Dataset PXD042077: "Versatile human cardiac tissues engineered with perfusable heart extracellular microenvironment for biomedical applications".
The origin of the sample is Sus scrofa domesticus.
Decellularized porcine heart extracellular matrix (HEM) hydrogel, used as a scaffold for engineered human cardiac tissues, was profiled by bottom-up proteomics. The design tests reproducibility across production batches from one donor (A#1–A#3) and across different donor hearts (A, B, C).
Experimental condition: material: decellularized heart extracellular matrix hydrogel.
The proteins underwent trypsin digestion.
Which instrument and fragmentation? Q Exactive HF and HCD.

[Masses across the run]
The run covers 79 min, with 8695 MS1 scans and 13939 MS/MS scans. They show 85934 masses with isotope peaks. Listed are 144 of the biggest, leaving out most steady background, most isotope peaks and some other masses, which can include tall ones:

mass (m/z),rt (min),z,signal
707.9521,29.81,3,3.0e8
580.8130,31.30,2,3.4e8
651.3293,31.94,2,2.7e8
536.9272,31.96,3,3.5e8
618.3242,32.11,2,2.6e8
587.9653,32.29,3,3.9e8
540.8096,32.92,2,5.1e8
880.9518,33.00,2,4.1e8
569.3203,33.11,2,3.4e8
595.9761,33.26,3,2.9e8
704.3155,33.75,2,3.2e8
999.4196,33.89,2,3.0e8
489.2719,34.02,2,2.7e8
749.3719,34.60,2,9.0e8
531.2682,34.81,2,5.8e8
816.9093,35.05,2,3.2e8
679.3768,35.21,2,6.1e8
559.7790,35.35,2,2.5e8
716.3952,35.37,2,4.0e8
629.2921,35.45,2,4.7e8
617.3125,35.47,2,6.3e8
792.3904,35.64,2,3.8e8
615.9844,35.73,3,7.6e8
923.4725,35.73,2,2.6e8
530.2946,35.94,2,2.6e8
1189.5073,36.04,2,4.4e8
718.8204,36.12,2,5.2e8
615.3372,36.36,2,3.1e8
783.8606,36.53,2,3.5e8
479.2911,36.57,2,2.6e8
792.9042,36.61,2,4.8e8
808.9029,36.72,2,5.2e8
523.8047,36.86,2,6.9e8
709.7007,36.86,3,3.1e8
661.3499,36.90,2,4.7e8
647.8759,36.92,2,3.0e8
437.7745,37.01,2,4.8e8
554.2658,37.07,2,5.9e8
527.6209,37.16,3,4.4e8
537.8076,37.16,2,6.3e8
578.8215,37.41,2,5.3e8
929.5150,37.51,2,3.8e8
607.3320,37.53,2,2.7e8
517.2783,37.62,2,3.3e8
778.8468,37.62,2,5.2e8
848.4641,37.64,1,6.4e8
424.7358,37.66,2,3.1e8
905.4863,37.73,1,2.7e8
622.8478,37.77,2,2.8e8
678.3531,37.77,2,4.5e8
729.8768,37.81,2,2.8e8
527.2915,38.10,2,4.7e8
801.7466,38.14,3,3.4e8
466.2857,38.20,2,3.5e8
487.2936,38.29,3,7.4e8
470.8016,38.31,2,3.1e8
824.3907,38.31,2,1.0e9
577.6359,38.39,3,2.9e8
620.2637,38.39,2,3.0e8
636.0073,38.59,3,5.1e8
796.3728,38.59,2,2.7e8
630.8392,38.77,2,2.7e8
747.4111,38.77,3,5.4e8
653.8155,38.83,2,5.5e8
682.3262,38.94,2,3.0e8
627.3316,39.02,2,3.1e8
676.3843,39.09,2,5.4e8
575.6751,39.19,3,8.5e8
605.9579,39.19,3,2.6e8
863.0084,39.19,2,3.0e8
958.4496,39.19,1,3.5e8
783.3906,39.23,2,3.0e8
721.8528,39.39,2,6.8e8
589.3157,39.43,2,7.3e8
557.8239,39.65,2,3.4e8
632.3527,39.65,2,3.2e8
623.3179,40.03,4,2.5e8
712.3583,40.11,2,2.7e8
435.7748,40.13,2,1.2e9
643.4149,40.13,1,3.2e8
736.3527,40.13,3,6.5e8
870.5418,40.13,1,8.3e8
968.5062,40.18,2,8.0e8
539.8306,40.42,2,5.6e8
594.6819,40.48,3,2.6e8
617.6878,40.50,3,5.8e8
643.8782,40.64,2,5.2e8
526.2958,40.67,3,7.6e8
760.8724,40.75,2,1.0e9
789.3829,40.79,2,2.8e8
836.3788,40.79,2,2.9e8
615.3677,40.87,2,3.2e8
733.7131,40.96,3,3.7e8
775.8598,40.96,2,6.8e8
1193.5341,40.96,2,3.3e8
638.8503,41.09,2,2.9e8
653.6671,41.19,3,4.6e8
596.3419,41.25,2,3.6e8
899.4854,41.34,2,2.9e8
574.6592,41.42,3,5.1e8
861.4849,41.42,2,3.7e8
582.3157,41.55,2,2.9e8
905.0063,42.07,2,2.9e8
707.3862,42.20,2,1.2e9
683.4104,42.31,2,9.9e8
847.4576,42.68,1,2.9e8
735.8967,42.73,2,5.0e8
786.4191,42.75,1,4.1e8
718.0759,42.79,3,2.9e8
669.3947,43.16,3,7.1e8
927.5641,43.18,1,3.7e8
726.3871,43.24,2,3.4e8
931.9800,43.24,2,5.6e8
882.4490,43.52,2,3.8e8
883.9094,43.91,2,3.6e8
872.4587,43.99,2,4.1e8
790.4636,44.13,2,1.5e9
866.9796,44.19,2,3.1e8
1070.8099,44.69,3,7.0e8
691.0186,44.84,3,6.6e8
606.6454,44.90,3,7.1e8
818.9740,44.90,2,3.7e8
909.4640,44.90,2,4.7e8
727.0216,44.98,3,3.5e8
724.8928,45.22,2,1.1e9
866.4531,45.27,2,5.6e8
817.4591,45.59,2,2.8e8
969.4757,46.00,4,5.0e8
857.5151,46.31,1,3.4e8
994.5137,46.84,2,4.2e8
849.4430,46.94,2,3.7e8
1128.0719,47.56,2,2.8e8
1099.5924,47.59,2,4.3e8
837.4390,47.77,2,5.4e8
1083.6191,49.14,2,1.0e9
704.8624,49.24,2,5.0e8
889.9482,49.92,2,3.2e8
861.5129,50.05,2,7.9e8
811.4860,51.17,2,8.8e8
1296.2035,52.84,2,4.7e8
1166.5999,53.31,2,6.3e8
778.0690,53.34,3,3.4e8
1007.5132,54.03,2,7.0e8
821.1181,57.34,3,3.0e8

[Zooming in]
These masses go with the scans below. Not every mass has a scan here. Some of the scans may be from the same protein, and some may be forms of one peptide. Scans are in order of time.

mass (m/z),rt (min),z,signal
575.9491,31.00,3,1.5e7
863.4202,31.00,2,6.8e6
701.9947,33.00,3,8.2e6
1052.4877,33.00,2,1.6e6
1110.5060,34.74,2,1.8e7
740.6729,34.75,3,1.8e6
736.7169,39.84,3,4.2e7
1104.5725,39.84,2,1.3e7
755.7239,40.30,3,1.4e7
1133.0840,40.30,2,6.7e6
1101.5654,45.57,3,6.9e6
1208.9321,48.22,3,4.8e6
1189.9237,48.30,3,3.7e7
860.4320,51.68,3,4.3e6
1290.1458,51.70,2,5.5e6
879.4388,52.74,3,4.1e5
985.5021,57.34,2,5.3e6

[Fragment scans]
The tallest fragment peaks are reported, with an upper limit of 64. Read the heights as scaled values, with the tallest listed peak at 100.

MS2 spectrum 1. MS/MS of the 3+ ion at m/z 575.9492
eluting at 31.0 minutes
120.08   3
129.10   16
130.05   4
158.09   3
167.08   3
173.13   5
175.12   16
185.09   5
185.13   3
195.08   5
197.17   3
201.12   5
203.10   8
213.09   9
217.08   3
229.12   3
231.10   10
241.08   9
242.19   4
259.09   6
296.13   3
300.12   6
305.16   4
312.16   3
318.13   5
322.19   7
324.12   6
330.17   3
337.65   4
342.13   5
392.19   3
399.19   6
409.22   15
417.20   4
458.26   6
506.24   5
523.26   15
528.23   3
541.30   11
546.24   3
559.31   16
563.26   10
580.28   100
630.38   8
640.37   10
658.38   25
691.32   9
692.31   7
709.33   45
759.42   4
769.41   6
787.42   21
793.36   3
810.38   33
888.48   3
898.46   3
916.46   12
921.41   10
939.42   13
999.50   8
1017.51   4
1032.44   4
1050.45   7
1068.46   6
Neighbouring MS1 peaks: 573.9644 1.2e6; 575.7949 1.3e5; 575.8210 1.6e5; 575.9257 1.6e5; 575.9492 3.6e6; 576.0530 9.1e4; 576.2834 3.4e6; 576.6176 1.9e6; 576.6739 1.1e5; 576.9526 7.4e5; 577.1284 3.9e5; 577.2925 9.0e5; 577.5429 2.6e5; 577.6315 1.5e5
Top hit: KLSETVEETEGNSFR [99%]
Source protein: Titin (A0A480SN35)
Peaks accounted for: F immonium = 120.08; y1-NH3 = 158.09; int. LS-CO = 173.13; y1 = 175.12; int. LS = 201.12; int. ET-CO = 203.10; int. ET-H2O = 213.09; int. SE = 217.08; int. VE = 229.12; int. ET = 231.10; int. EE-H2O = 241.08; b2 = 242.19; int. EE = 259.09; int. SET-H2O = 300.12; y2-NH3 = 305.16; int. LSE-H2O = 312.16; int. SET = 318.13; y2 = 322.19; int. LSE = 330.17; y3-NH3 = 392.19; y3 = 409.22; int. SETV = 417.20; b4 = 458.26; y4-NH3 = 506.24; y4 = 523.26; b5-H2O = 541.30; b5 = 559.31; y5-NH3 = 563.26; y5 = 580.28; a6 = 630.38; b6-H2O = 640.37; b6 = 658.38; y6-H2O = 691.32; y6 = 709.33; a7 = 759.42; b7-H2O = 769.41; b7 = 787.42; y7 = 810.38; b8-H2O = 898.46; b8 = 916.46; y8-H2O = 921.41; y8 = 939.42; b9-H2O = 999.50; b9 = 1017.51; y9-H2O = 1050.45; y9 = 1068.46

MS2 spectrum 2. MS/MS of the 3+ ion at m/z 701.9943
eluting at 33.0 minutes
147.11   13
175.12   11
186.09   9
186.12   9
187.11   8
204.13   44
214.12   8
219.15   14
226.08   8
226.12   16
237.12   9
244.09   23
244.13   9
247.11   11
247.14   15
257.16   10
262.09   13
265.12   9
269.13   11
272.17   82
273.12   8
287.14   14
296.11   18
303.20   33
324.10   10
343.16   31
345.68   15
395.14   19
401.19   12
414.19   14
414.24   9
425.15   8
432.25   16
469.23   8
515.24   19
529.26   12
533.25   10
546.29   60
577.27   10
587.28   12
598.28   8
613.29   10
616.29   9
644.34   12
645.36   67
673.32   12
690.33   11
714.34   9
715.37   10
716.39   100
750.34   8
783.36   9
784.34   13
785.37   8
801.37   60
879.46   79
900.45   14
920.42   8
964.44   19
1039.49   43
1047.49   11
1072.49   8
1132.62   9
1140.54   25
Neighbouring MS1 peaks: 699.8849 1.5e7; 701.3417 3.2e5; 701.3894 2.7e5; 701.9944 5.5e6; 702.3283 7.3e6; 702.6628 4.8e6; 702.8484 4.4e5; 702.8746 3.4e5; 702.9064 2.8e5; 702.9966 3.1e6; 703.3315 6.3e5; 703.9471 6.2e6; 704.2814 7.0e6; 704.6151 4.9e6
Top hit: VDKGDTGQYTC(+57.02)YAVNEVGK [99%]
Source protein: Titin (A0A480SN35)
Peaks accounted for: y1 = 147.11; int. GQ = 186.09; y2-H2O = 186.12; a2 = 187.11; y2 = 204.13; int. VN = 214.12; int. NE-H2O = 226.08; int. YT-CO = 237.12; int. NE = 244.09; int. DK = 244.13; int. YT-H2O = 247.11; int. TC(+57.02) = 262.09; int. YT = 265.12; int. TGQ-H2O = 269.13; int. TGQ = 287.14; int. C(+57.02)Y-CO = 296.11; y3 = 303.20; int. C(+57.02)Y = 324.10; int. VNE = 343.16; int. C(+57.02)YA = 395.14; b8^2 = 401.19; y4-H2O = 414.24; int. YTC(+57.02) = 425.15; y4 = 432.25; b5 = 515.24; y5-NH3 = 529.26; b10^2 = 533.25; y5 = 546.29; b6-H2O = 598.28; b6 = 616.29; y6 = 645.36; b7 = 673.32; y7 = 716.39; b8-H2O = 783.36; b8-NH3 = 784.34; b8 = 801.37; y8 = 879.46; b9 = 964.44; y9 = 1039.49; b10-H2O = 1047.49; y10 = 1140.54

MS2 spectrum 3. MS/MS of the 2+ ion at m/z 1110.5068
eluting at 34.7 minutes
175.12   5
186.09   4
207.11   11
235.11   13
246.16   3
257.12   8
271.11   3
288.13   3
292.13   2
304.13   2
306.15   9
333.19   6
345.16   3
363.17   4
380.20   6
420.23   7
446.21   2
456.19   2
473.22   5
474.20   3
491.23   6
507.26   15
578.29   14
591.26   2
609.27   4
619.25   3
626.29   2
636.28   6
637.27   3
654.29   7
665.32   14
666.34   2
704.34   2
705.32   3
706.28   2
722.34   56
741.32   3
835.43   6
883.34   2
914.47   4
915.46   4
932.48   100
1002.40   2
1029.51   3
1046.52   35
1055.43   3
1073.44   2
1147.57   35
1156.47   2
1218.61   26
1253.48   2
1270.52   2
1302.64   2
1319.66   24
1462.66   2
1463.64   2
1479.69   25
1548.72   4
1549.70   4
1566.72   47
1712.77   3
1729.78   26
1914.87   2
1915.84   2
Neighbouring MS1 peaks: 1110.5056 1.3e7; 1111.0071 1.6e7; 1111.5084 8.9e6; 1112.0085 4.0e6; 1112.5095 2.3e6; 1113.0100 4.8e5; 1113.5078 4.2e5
Top hit: SFAGQYSC(+57.02)TATNPIGSASSSAR [99%]
Source protein: Titin (A0A480SN35)
Peaks accounted for: y1 = 175.12; int. GQ = 186.09; a2 = 207.11; b2 = 235.11; y2 = 246.16; int. AGQ = 257.12; b3-H2O = 288.13; int. QY = 292.13; b3 = 306.15; y3 = 333.19; b4-H2O = 345.16; b4 = 363.17; b5-H2O = 473.22; b5-NH3 = 474.20; b5 = 491.23; y5 = 507.26; y6 = 578.29; a6 = 626.29; b6-H2O = 636.28; b6-NH3 = 637.27; b6 = 654.29; y7 = 665.32; y8-H2O = 704.34; y8-NH3 = 705.32; y8 = 722.34; b7 = 741.32; y9 = 835.43; b8-H2O = 883.34; y10-H2O = 914.47; y10-NH3 = 915.46; y10 = 932.48; b9 = 1002.40; y11-NH3 = 1029.51; y11 = 1046.52; b10-H2O = 1055.43; b10 = 1073.44; y12 = 1147.57; b11-H2O = 1156.47; y13 = 1218.61; b12-H2O = 1270.52; y14-NH3 = 1302.64; y14 = 1319.66; y15-NH3 = 1462.66; y15 = 1479.69; y16-H2O = 1548.72; y16-NH3 = 1549.70; y16 = 1566.72; y17-NH3 = 1712.77; y17 = 1729.78; y19 = 1914.87

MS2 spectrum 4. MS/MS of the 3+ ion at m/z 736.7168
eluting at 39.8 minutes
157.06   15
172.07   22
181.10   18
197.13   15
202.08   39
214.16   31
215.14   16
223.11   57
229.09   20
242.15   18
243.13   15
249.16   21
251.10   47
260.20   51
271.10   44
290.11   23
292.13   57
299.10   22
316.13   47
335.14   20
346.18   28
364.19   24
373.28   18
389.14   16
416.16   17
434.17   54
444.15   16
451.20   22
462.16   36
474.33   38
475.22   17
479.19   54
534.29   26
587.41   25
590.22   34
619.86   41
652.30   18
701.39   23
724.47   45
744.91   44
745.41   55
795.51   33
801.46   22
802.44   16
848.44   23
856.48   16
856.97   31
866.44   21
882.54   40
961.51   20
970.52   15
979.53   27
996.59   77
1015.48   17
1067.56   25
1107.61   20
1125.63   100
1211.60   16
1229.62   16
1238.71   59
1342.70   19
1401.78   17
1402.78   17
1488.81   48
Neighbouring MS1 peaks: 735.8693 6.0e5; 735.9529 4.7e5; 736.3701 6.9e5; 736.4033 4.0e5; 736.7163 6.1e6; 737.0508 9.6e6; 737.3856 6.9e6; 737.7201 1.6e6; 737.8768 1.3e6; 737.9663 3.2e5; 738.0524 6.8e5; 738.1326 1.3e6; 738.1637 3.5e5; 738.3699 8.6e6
Top hit: SGGNYQISYLENSAHLTILK [99%]
Source protein: Titin (A0A480SN35)
Peaks accounted for: int. GN = 172.07; int. LT-H2O = 197.13; b3 = 202.08; int. QI-CO = 214.16; int. LT = 215.14; int. SY-CO = 223.11; int. GGN = 229.09; int. QI = 242.15; int. LE = 243.13; int. SY = 251.10; y2 = 260.20; int. YQ = 292.13; b4-NH3 = 299.10; b4 = 316.13; int. GNY = 335.14; int. ISY-H2O = 346.18; int. ISY = 364.19; y3 = 373.28; a5 = 451.20; b5-NH3 = 462.16; y4 = 474.33; b5 = 479.19; y5 = 587.41; b6-NH3 = 590.22; y11^2 = 619.86; y12^2 = 701.39; y6 = 724.47; y13^2 = 744.91; y13^2 iso1 = 745.41; y7 = 795.51; y14^2 = 801.46; y15-H2O^2 = 856.48; y15-NH3^2 = 856.97; y8 = 882.54; y9 = 996.59; y10-H2O = 1107.61; y10 = 1125.63; y11 = 1238.71; y12 = 1401.78; y12 iso1 = 1402.78; y13 = 1488.81

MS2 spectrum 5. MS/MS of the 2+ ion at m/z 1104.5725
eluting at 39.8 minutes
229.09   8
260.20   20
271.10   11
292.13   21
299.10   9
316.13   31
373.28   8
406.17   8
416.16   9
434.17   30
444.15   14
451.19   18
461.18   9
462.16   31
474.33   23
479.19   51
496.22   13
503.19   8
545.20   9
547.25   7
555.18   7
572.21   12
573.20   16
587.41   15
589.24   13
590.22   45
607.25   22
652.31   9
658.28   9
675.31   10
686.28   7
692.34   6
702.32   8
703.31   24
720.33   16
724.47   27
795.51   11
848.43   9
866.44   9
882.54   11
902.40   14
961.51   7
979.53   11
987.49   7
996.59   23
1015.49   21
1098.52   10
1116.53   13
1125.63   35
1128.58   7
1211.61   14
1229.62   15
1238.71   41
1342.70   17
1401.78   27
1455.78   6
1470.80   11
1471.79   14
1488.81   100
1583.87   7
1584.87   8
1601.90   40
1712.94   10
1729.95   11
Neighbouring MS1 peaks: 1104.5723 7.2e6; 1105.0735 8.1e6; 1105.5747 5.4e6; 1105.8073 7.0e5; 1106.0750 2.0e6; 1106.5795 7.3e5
Same neutral mass as scan 4, in a different charge state and at about the same time. The peaks in common include scan 4's y6, y7, y8, y9, y10, y11, y12 and y13.
Top hit: SGGNYQISYLENSAHLTILK [99%]
Source protein: Titin (A0A480SN35)
Peaks accounted for: int. GGN = 229.09; y2 = 260.20; int. YQ = 292.13; b4-NH3 = 299.10; b4 = 316.13; y3 = 373.28; int. NYQ = 406.17; a5 = 451.19; b5-H2O = 461.18; b5-NH3 = 462.16; y4 = 474.33; b5 = 479.19; y5 = 587.41; b6-H2O = 589.24; b6-NH3 = 590.22; b6 = 607.25; a7 = 692.34; b7-H2O = 702.32; b7-NH3 = 703.31; b7 = 720.33; y6 = 724.47; y7 = 795.51; y8 = 882.54; y9 = 996.59; y10 = 1125.63; y11 = 1238.71; y12 = 1401.78; y13-H2O = 1470.80; y13-NH3 = 1471.79; y13 = 1488.81; y14-H2O = 1583.87; y14-NH3 = 1584.87; y14 = 1601.90; y15-NH3 = 1712.94; y15 = 1729.95

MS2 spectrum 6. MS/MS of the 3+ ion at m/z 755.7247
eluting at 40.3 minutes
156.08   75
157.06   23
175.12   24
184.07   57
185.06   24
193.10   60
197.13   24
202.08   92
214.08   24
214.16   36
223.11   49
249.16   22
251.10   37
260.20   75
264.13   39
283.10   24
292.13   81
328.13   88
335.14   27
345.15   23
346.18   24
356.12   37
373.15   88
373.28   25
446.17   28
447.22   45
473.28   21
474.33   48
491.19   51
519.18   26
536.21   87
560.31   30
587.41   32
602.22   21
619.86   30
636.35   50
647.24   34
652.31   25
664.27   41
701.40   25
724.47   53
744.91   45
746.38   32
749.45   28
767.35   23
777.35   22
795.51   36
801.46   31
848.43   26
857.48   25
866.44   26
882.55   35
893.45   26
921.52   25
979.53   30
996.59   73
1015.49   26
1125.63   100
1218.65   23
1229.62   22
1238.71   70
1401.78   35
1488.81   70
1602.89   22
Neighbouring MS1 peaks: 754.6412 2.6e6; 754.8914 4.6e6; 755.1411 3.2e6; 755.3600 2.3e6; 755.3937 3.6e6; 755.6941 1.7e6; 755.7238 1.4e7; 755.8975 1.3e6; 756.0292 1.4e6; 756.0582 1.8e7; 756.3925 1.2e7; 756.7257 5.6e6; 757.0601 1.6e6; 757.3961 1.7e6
Compared with scan 5, this peptide measures about 57.02 Da heavier. Recurring here: that scan's y6, y7, y8, y9, y10, y11, y12 and y13. Shifted by that mass: that scan's b4 to 373.15, b5 to 536.21, b6 to 664.27, b7 to 777.35.
Top hit: (+57.02)-SGGNYQISYLENSAHLTILK [65%]
Source protein: Titin (A0A480SN35), if the peptide is right
Peaks accounted for: b2-H2O = 184.07; b2 = 202.08; int. SY-CO = 223.11; int. SY = 251.10; y2 = 260.20; int. YQ-CO = 264.13; int. YQ = 292.13; int. GNY = 335.14; a4 = 345.15; b4-NH3 = 356.12; b4 = 373.15; y3 = 373.28; y4 = 474.33; b5-NH3 = 519.18; b5 = 536.21; y5 = 587.41; y11^2 = 619.86; b6-NH3 = 647.24; b6 = 664.27; y12^2 = 701.40; y6 = 724.47; y13^2 = 744.91; b7 = 777.35; y7 = 795.51; y14^2 = 801.46; y8 = 882.55; y9 = 996.59; y10 = 1125.63; y11 = 1238.71; y12 = 1401.78; y13 = 1488.81

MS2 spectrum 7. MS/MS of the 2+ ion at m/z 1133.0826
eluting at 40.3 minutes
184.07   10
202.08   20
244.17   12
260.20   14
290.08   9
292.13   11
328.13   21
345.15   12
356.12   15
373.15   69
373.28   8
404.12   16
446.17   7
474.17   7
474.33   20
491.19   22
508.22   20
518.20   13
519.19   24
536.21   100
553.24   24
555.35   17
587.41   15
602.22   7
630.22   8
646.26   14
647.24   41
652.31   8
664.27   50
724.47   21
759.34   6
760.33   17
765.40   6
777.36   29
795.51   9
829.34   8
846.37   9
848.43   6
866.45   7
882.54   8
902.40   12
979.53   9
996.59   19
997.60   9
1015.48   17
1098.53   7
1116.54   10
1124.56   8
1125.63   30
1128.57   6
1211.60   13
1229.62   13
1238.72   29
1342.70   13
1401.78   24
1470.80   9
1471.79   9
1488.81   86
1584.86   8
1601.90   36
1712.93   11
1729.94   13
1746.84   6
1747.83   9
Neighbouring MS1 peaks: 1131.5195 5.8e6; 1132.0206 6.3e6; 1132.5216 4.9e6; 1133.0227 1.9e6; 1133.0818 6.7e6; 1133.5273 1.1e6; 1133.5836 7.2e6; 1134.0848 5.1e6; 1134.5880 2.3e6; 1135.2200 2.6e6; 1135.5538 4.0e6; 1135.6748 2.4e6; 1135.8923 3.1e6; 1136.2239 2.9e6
Compared with scan 5, this peptide measures about 57.02 Da heavier. Recurring here: scan 5's y8, y9, y10, y11, y12, y13, y14 and y15. Shifted by that mass: scan 5's b4 to 373.15, b5 to 536.21, b6 to 664.27, b7 to 777.36.
Top hit: (+57.02)-SGGNYQISYLENSAHLTILK [55%]
Source protein: Titin (A0A480SN35), if the peptide is right
Peaks accounted for: b2-H2O = 184.07; b2 = 202.08; y2 = 260.20; int. YQ = 292.13; a4 = 345.15; b4-NH3 = 356.12; b4 = 373.15; y3 = 373.28; y4 = 474.33; a5 = 508.22; b5-H2O = 518.20; b5-NH3 = 519.19; b5 = 536.21; y5 = 587.41; b6-H2O = 646.26; b6-NH3 = 647.24; b6 = 664.27; y6 = 724.47; b7-H2O = 759.34; b7-NH3 = 760.33; b7 = 777.36; y7 = 795.51; b8-H2O = 846.37; y8 = 882.54; y9 = 996.59; p-NH3^2 = 1124.56; y10 = 1125.63; y11 = 1238.72; y12 = 1401.78; y13-H2O = 1470.80; y13-NH3 = 1471.79; y13 = 1488.81; y14-NH3 = 1584.86; y14 = 1601.90; y15-NH3 = 1712.93; y15 = 1729.94

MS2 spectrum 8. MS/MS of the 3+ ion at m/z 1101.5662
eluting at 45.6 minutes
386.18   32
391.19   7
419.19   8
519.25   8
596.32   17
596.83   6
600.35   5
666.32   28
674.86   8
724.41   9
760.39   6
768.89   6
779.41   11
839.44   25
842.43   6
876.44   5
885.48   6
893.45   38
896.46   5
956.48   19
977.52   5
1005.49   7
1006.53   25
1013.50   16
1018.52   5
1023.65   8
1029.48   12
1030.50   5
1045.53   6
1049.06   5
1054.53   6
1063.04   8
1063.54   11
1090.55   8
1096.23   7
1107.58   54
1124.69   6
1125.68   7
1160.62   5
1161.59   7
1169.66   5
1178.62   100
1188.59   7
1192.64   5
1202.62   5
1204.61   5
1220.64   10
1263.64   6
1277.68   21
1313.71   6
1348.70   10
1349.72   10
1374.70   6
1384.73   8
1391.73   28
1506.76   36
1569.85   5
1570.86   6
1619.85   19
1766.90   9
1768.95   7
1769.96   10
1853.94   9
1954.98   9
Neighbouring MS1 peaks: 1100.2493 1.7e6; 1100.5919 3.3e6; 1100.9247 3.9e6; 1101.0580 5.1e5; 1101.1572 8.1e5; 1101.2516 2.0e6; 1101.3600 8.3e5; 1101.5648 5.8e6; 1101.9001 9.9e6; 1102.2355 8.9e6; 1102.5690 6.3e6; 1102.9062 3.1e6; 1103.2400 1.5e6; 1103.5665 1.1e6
Top hit: (+57.02)-DGRPLKDGPNIQTSFLDNVATLNIFQTDR [70%]
Source protein: Titin (A0A480SN35), if the peptide is right
Peaks accounted for: b3 = 386.18; y3 = 391.19; y4 = 519.25; b5 = 596.32; y5 = 666.32; b12^2 = 674.86; b6 = 724.41; b14-NH3^2 = 760.39; b14^2 = 768.89; y6 = 779.41; b7 = 839.44; b15^2 = 842.43; y7 = 893.45; b8 = 896.46; b17^2 = 956.48; y8 = 1006.53; b18^2 = 1013.50; b19-NH3^2 = 1054.53; b19^2 = 1063.04; b19^2 iso1 = 1063.54; y9-NH3 = 1090.55; y9 = 1107.58; y10-H2O = 1160.62; y10-NH3 = 1161.59; y10 = 1178.62; a11 = 1192.64; b11-H2O = 1202.62; b11 = 1220.64; y11 = 1277.68; b12 = 1348.70; y12-NH3 = 1374.70; y12 = 1391.73; y13 = 1506.76; y14 = 1619.85; y15 = 1766.90; y16 = 1853.94; y17 = 1954.98

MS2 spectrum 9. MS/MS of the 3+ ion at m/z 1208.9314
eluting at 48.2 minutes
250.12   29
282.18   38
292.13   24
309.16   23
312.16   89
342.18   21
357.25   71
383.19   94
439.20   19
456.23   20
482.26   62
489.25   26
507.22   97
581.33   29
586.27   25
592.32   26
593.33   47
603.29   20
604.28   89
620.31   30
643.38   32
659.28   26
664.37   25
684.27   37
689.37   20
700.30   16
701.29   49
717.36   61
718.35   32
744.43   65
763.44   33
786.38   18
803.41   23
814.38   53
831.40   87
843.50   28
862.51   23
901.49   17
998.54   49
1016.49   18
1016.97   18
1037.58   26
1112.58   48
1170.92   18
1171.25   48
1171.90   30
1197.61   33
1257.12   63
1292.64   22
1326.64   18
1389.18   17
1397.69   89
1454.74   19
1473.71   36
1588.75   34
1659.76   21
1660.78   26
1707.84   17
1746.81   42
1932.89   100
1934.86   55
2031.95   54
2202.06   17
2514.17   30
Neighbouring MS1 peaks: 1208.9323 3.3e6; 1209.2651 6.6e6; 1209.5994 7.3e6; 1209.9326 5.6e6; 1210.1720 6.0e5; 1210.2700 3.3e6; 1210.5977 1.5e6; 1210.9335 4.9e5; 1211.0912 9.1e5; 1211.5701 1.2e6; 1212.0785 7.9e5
Top hit: NPPFFDIPLAPVDAVVGESADFEC(+57.02)H(+57.02)VTGTQPIK [90%]
Source protein: Titin (A0A480SN35)
Peaks accounted for: int. PLA = 282.18; b3-NH3 = 292.13; b3 = 309.16; int. PVD = 312.16; int. PPF = 342.18; y3 = 357.25; int. APVD = 383.19; b4-NH3 = 439.20; b4 = 456.23; int. PVDAV = 482.26; int. PPFF = 489.25; int. PFFD = 507.22; int. PVDAVV = 581.33; b5-NH3 = 586.27; int. PLAPVD = 593.33; b5 = 603.29; int. PPFFD = 604.28; int. PFFDI = 620.31; y6 = 643.38; b6-NH3 = 701.29; int. PPFFDI = 717.36; y7 = 744.43; a7 = 803.41; b7-NH3 = 814.38; b7 = 831.40; y8 = 843.50; y18^2 = 1016.49; y9 = 1037.58; b10 = 1112.58; y32^3 = 1170.92; y32^3 iso1 = 1171.25; y10 = 1197.61; y23^2 = 1257.12; y24^2 = 1292.64; y11 = 1326.64; y26-NH3^2 = 1389.18; y26^2 = 1397.69; y12 = 1473.71; y13 = 1588.75; y14 = 1659.76; y15 = 1746.81; y17 = 1932.89; y18 = 2031.95; y20 = 2202.06

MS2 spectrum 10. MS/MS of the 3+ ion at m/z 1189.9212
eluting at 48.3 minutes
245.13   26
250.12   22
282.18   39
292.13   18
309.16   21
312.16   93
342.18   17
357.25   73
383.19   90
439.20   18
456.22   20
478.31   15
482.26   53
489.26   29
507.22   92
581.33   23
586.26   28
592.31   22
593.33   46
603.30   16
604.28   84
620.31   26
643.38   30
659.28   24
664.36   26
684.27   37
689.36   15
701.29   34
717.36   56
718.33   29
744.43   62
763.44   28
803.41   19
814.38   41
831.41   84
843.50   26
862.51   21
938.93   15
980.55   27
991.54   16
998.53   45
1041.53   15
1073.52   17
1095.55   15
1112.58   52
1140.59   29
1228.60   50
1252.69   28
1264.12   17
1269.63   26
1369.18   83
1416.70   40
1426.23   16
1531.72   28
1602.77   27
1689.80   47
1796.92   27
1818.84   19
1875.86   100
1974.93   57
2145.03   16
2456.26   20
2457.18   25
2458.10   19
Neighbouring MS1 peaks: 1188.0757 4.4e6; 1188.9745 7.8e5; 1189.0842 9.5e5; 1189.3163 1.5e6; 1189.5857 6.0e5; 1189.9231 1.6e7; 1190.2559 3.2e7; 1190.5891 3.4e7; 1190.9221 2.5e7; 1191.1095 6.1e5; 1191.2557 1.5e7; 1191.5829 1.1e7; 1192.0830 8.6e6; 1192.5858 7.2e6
Against scan 9, this peptide measures about 57.03 Da lighter. Recurring here: that scan's b4, b5, b7, b10, y3, y6, y7 and y8. Shifted by that mass: that scan's y9 to 980.55, y10 to 1140.59, y11 to 1269.63, y12 to 1416.70, y13 to 1531.72.
Top hit: NPPFFDIPLAPVDAVVGESADFEC(+57.02)HVTGTQPIK [99%]
Source protein: Titin (A0A480SN35)
Peaks accounted for: int. PF = 245.13; int. PLA = 282.18; b3-NH3 = 292.13; b3 = 309.16; int. PVD = 312.16; int. PPF = 342.18; y3 = 357.25; int. APVD = 383.19; b4-NH3 = 439.20; b4 = 456.22; int. PLAPV = 478.31; y9-NH3^2 = 482.26; int. PFFD = 507.22; int. PVDAVV = 581.33; b5-NH3 = 586.26; int. PLAPVD = 593.33; b5 = 603.30; int. PPFFD = 604.28; int. PFFDI = 620.31; y6 = 643.38; b6-NH3 = 701.29; int. PPFFDI = 717.36; y7 = 744.43; a7 = 803.41; b7-NH3 = 814.38; b7 = 831.41; y8 = 843.50; y9 = 980.55; b9 = 1041.53; b10-NH3 = 1095.55; b10 = 1112.58; y10 = 1140.59; y23^2 = 1228.60; y24^2 = 1264.12; y11 = 1269.63; y26^2 = 1369.18; y12 = 1416.70; y13 = 1531.72; y14 = 1602.77; y15 = 1689.80; y16 = 1818.84; y17 = 1875.86; y18 = 1974.93; y20 = 2145.03

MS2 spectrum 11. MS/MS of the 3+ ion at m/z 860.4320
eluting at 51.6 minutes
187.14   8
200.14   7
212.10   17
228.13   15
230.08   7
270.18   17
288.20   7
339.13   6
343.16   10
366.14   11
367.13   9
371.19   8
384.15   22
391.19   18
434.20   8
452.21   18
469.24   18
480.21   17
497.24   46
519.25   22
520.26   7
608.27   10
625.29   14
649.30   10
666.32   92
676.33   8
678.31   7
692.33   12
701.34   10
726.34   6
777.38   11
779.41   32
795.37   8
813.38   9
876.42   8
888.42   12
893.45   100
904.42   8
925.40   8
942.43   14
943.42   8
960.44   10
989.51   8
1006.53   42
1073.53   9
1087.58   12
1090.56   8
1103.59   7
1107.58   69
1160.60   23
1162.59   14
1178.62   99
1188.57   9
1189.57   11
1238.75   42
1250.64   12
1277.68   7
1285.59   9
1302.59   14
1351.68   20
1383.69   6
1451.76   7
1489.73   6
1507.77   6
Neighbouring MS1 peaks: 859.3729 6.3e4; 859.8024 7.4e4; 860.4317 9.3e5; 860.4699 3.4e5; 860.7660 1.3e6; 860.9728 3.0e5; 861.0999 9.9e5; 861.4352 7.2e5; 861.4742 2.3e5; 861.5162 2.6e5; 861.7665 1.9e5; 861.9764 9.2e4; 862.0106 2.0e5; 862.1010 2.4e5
Top hit: DGPNIQTSFLDNVATLNIFQTDR [99%]
Source protein: Titin (A0A480SN35)
Peaks accounted for: int. NI-CO = 200.14; int. PN = 212.10; int. NI = 228.13; int. DN = 230.08; int. LDN = 343.16; b4-H2O = 366.14; b4-NH3 = 367.13; b4 = 384.15; y3 = 391.19; a5 = 469.24; b5-NH3 = 480.21; b5 = 497.24; y4 = 519.25; b6-NH3 = 608.27; b6 = 625.29; y5 = 666.32; b7 = 726.34; y6 = 779.41; b8-H2O = 795.37; b8 = 813.38; y7-NH3 = 876.42; y7 = 893.45; b9-H2O = 942.43; b9-NH3 = 943.42; b9 = 960.44; y8-NH3 = 989.51; y8 = 1006.53; b10 = 1073.53; y9-NH3 = 1090.56; y9 = 1107.58; y10-H2O = 1160.60; y10 = 1178.62; y11 = 1277.68; b12 = 1302.59; y13-NH3 = 1489.73

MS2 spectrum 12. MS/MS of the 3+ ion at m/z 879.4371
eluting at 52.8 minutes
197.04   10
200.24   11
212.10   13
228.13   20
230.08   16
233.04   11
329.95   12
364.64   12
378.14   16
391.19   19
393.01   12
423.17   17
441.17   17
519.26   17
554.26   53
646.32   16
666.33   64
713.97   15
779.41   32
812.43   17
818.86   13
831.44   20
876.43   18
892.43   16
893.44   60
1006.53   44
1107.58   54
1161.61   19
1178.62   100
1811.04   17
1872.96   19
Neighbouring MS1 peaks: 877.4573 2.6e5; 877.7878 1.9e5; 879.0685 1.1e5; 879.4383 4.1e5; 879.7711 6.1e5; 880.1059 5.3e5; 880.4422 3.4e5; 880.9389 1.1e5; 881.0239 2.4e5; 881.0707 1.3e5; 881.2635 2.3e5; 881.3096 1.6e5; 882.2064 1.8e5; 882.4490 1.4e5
Compared with scan 11, this peptide measures about 57.02 Da heavier. Recurring here: that scan's y3, y4, y5, y6, y7, y8, y9 and y10. Moved by the same mass: that scan's b4 to 441.17, b5 to 554.26.
Top hit: (+57.02)-DGPNIQTSFLDNVATLNIFQTDR [75%]
Source protein: Titin (A0A480SN35), if the peptide is right
Peaks accounted for: int. PN = 212.10; int. NI = 228.13; b2 = 230.08; y3 = 391.19; b4-H2O = 423.17; b4 = 441.17; y4 = 519.26; b5 = 554.26; y5 = 666.33; y6 = 779.41; y7-NH3 = 876.43; y7 = 893.44; y8 = 1006.53; y9 = 1107.58; y10-NH3 = 1161.61; y10 = 1178.62

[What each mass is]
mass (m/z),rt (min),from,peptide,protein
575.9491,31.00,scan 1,KLSETVEETEGNSFR,Titin (A0A480SN35)
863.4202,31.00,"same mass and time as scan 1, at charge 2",KLSETVEETEGNSFR,Titin (A0A480SN35)
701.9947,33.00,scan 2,VDKGDTGQYTC(+57.02)YAVNEVGK,Titin (A0A480SN35)
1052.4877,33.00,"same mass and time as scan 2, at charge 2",VDKGDTGQYTC(+57.02)YAVNEVGK,Titin (A0A480SN35)
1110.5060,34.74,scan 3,SFAGQYSC(+57.02)TATNPIGSASSSAR,Titin (A0A480SN35)
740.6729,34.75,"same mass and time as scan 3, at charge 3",SFAGQYSC(+57.02)TATNPIGSASSSAR,Titin (A0A480SN35)
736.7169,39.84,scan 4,SGGNYQISYLENSAHLTILK,Titin (A0A480SN35)
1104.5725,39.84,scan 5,SGGNYQISYLENSAHLTILK,Titin (A0A480SN35)
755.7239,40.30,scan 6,(+57.02)-SGGNYQISYLENSAHLTILK (uncertain),"Titin (A0A480SN35), if the peptide is right"
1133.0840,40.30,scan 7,(+57.02)-SGGNYQISYLENSAHLTILK (uncertain),"Titin (A0A480SN35), if the peptide is right"
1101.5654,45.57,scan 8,(+57.02)-DGRPLKDGPNIQTSFLDNVATLNIFQTDR (uncertain),"Titin (A0A480SN35), if the peptide is right"
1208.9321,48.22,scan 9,NPPFFDIPLAPVDAVVGESADFEC(+57.02)H(+57.02)VTGTQPIK,Titin (A0A480SN35)
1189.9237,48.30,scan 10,NPPFFDIPLAPVDAVVGESADFEC(+57.02)HVTGTQPIK,Titin (A0A480SN35)
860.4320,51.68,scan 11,DGPNIQTSFLDNVATLNIFQTDR,Titin (A0A480SN35)
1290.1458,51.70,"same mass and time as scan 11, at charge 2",DGPNIQTSFLDNVATLNIFQTDR,Titin (A0A480SN35)
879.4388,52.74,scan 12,(+57.02)-DGPNIQTSFLDNVATLNIFQTDR (uncertain),"Titin (A0A480SN35), if the peptide is right"
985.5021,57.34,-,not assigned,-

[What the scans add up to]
- Scans 1, 2, 3, 4, 5, 9, 10 and 11: 6 peptides of Titin (A0A480SN35). These scans cover residues 3566-3610, 3618-3650, 3662-3700 and 3721-3735 of its 28113 residues. Scans 6, 7, 8 and 12 may belong here too.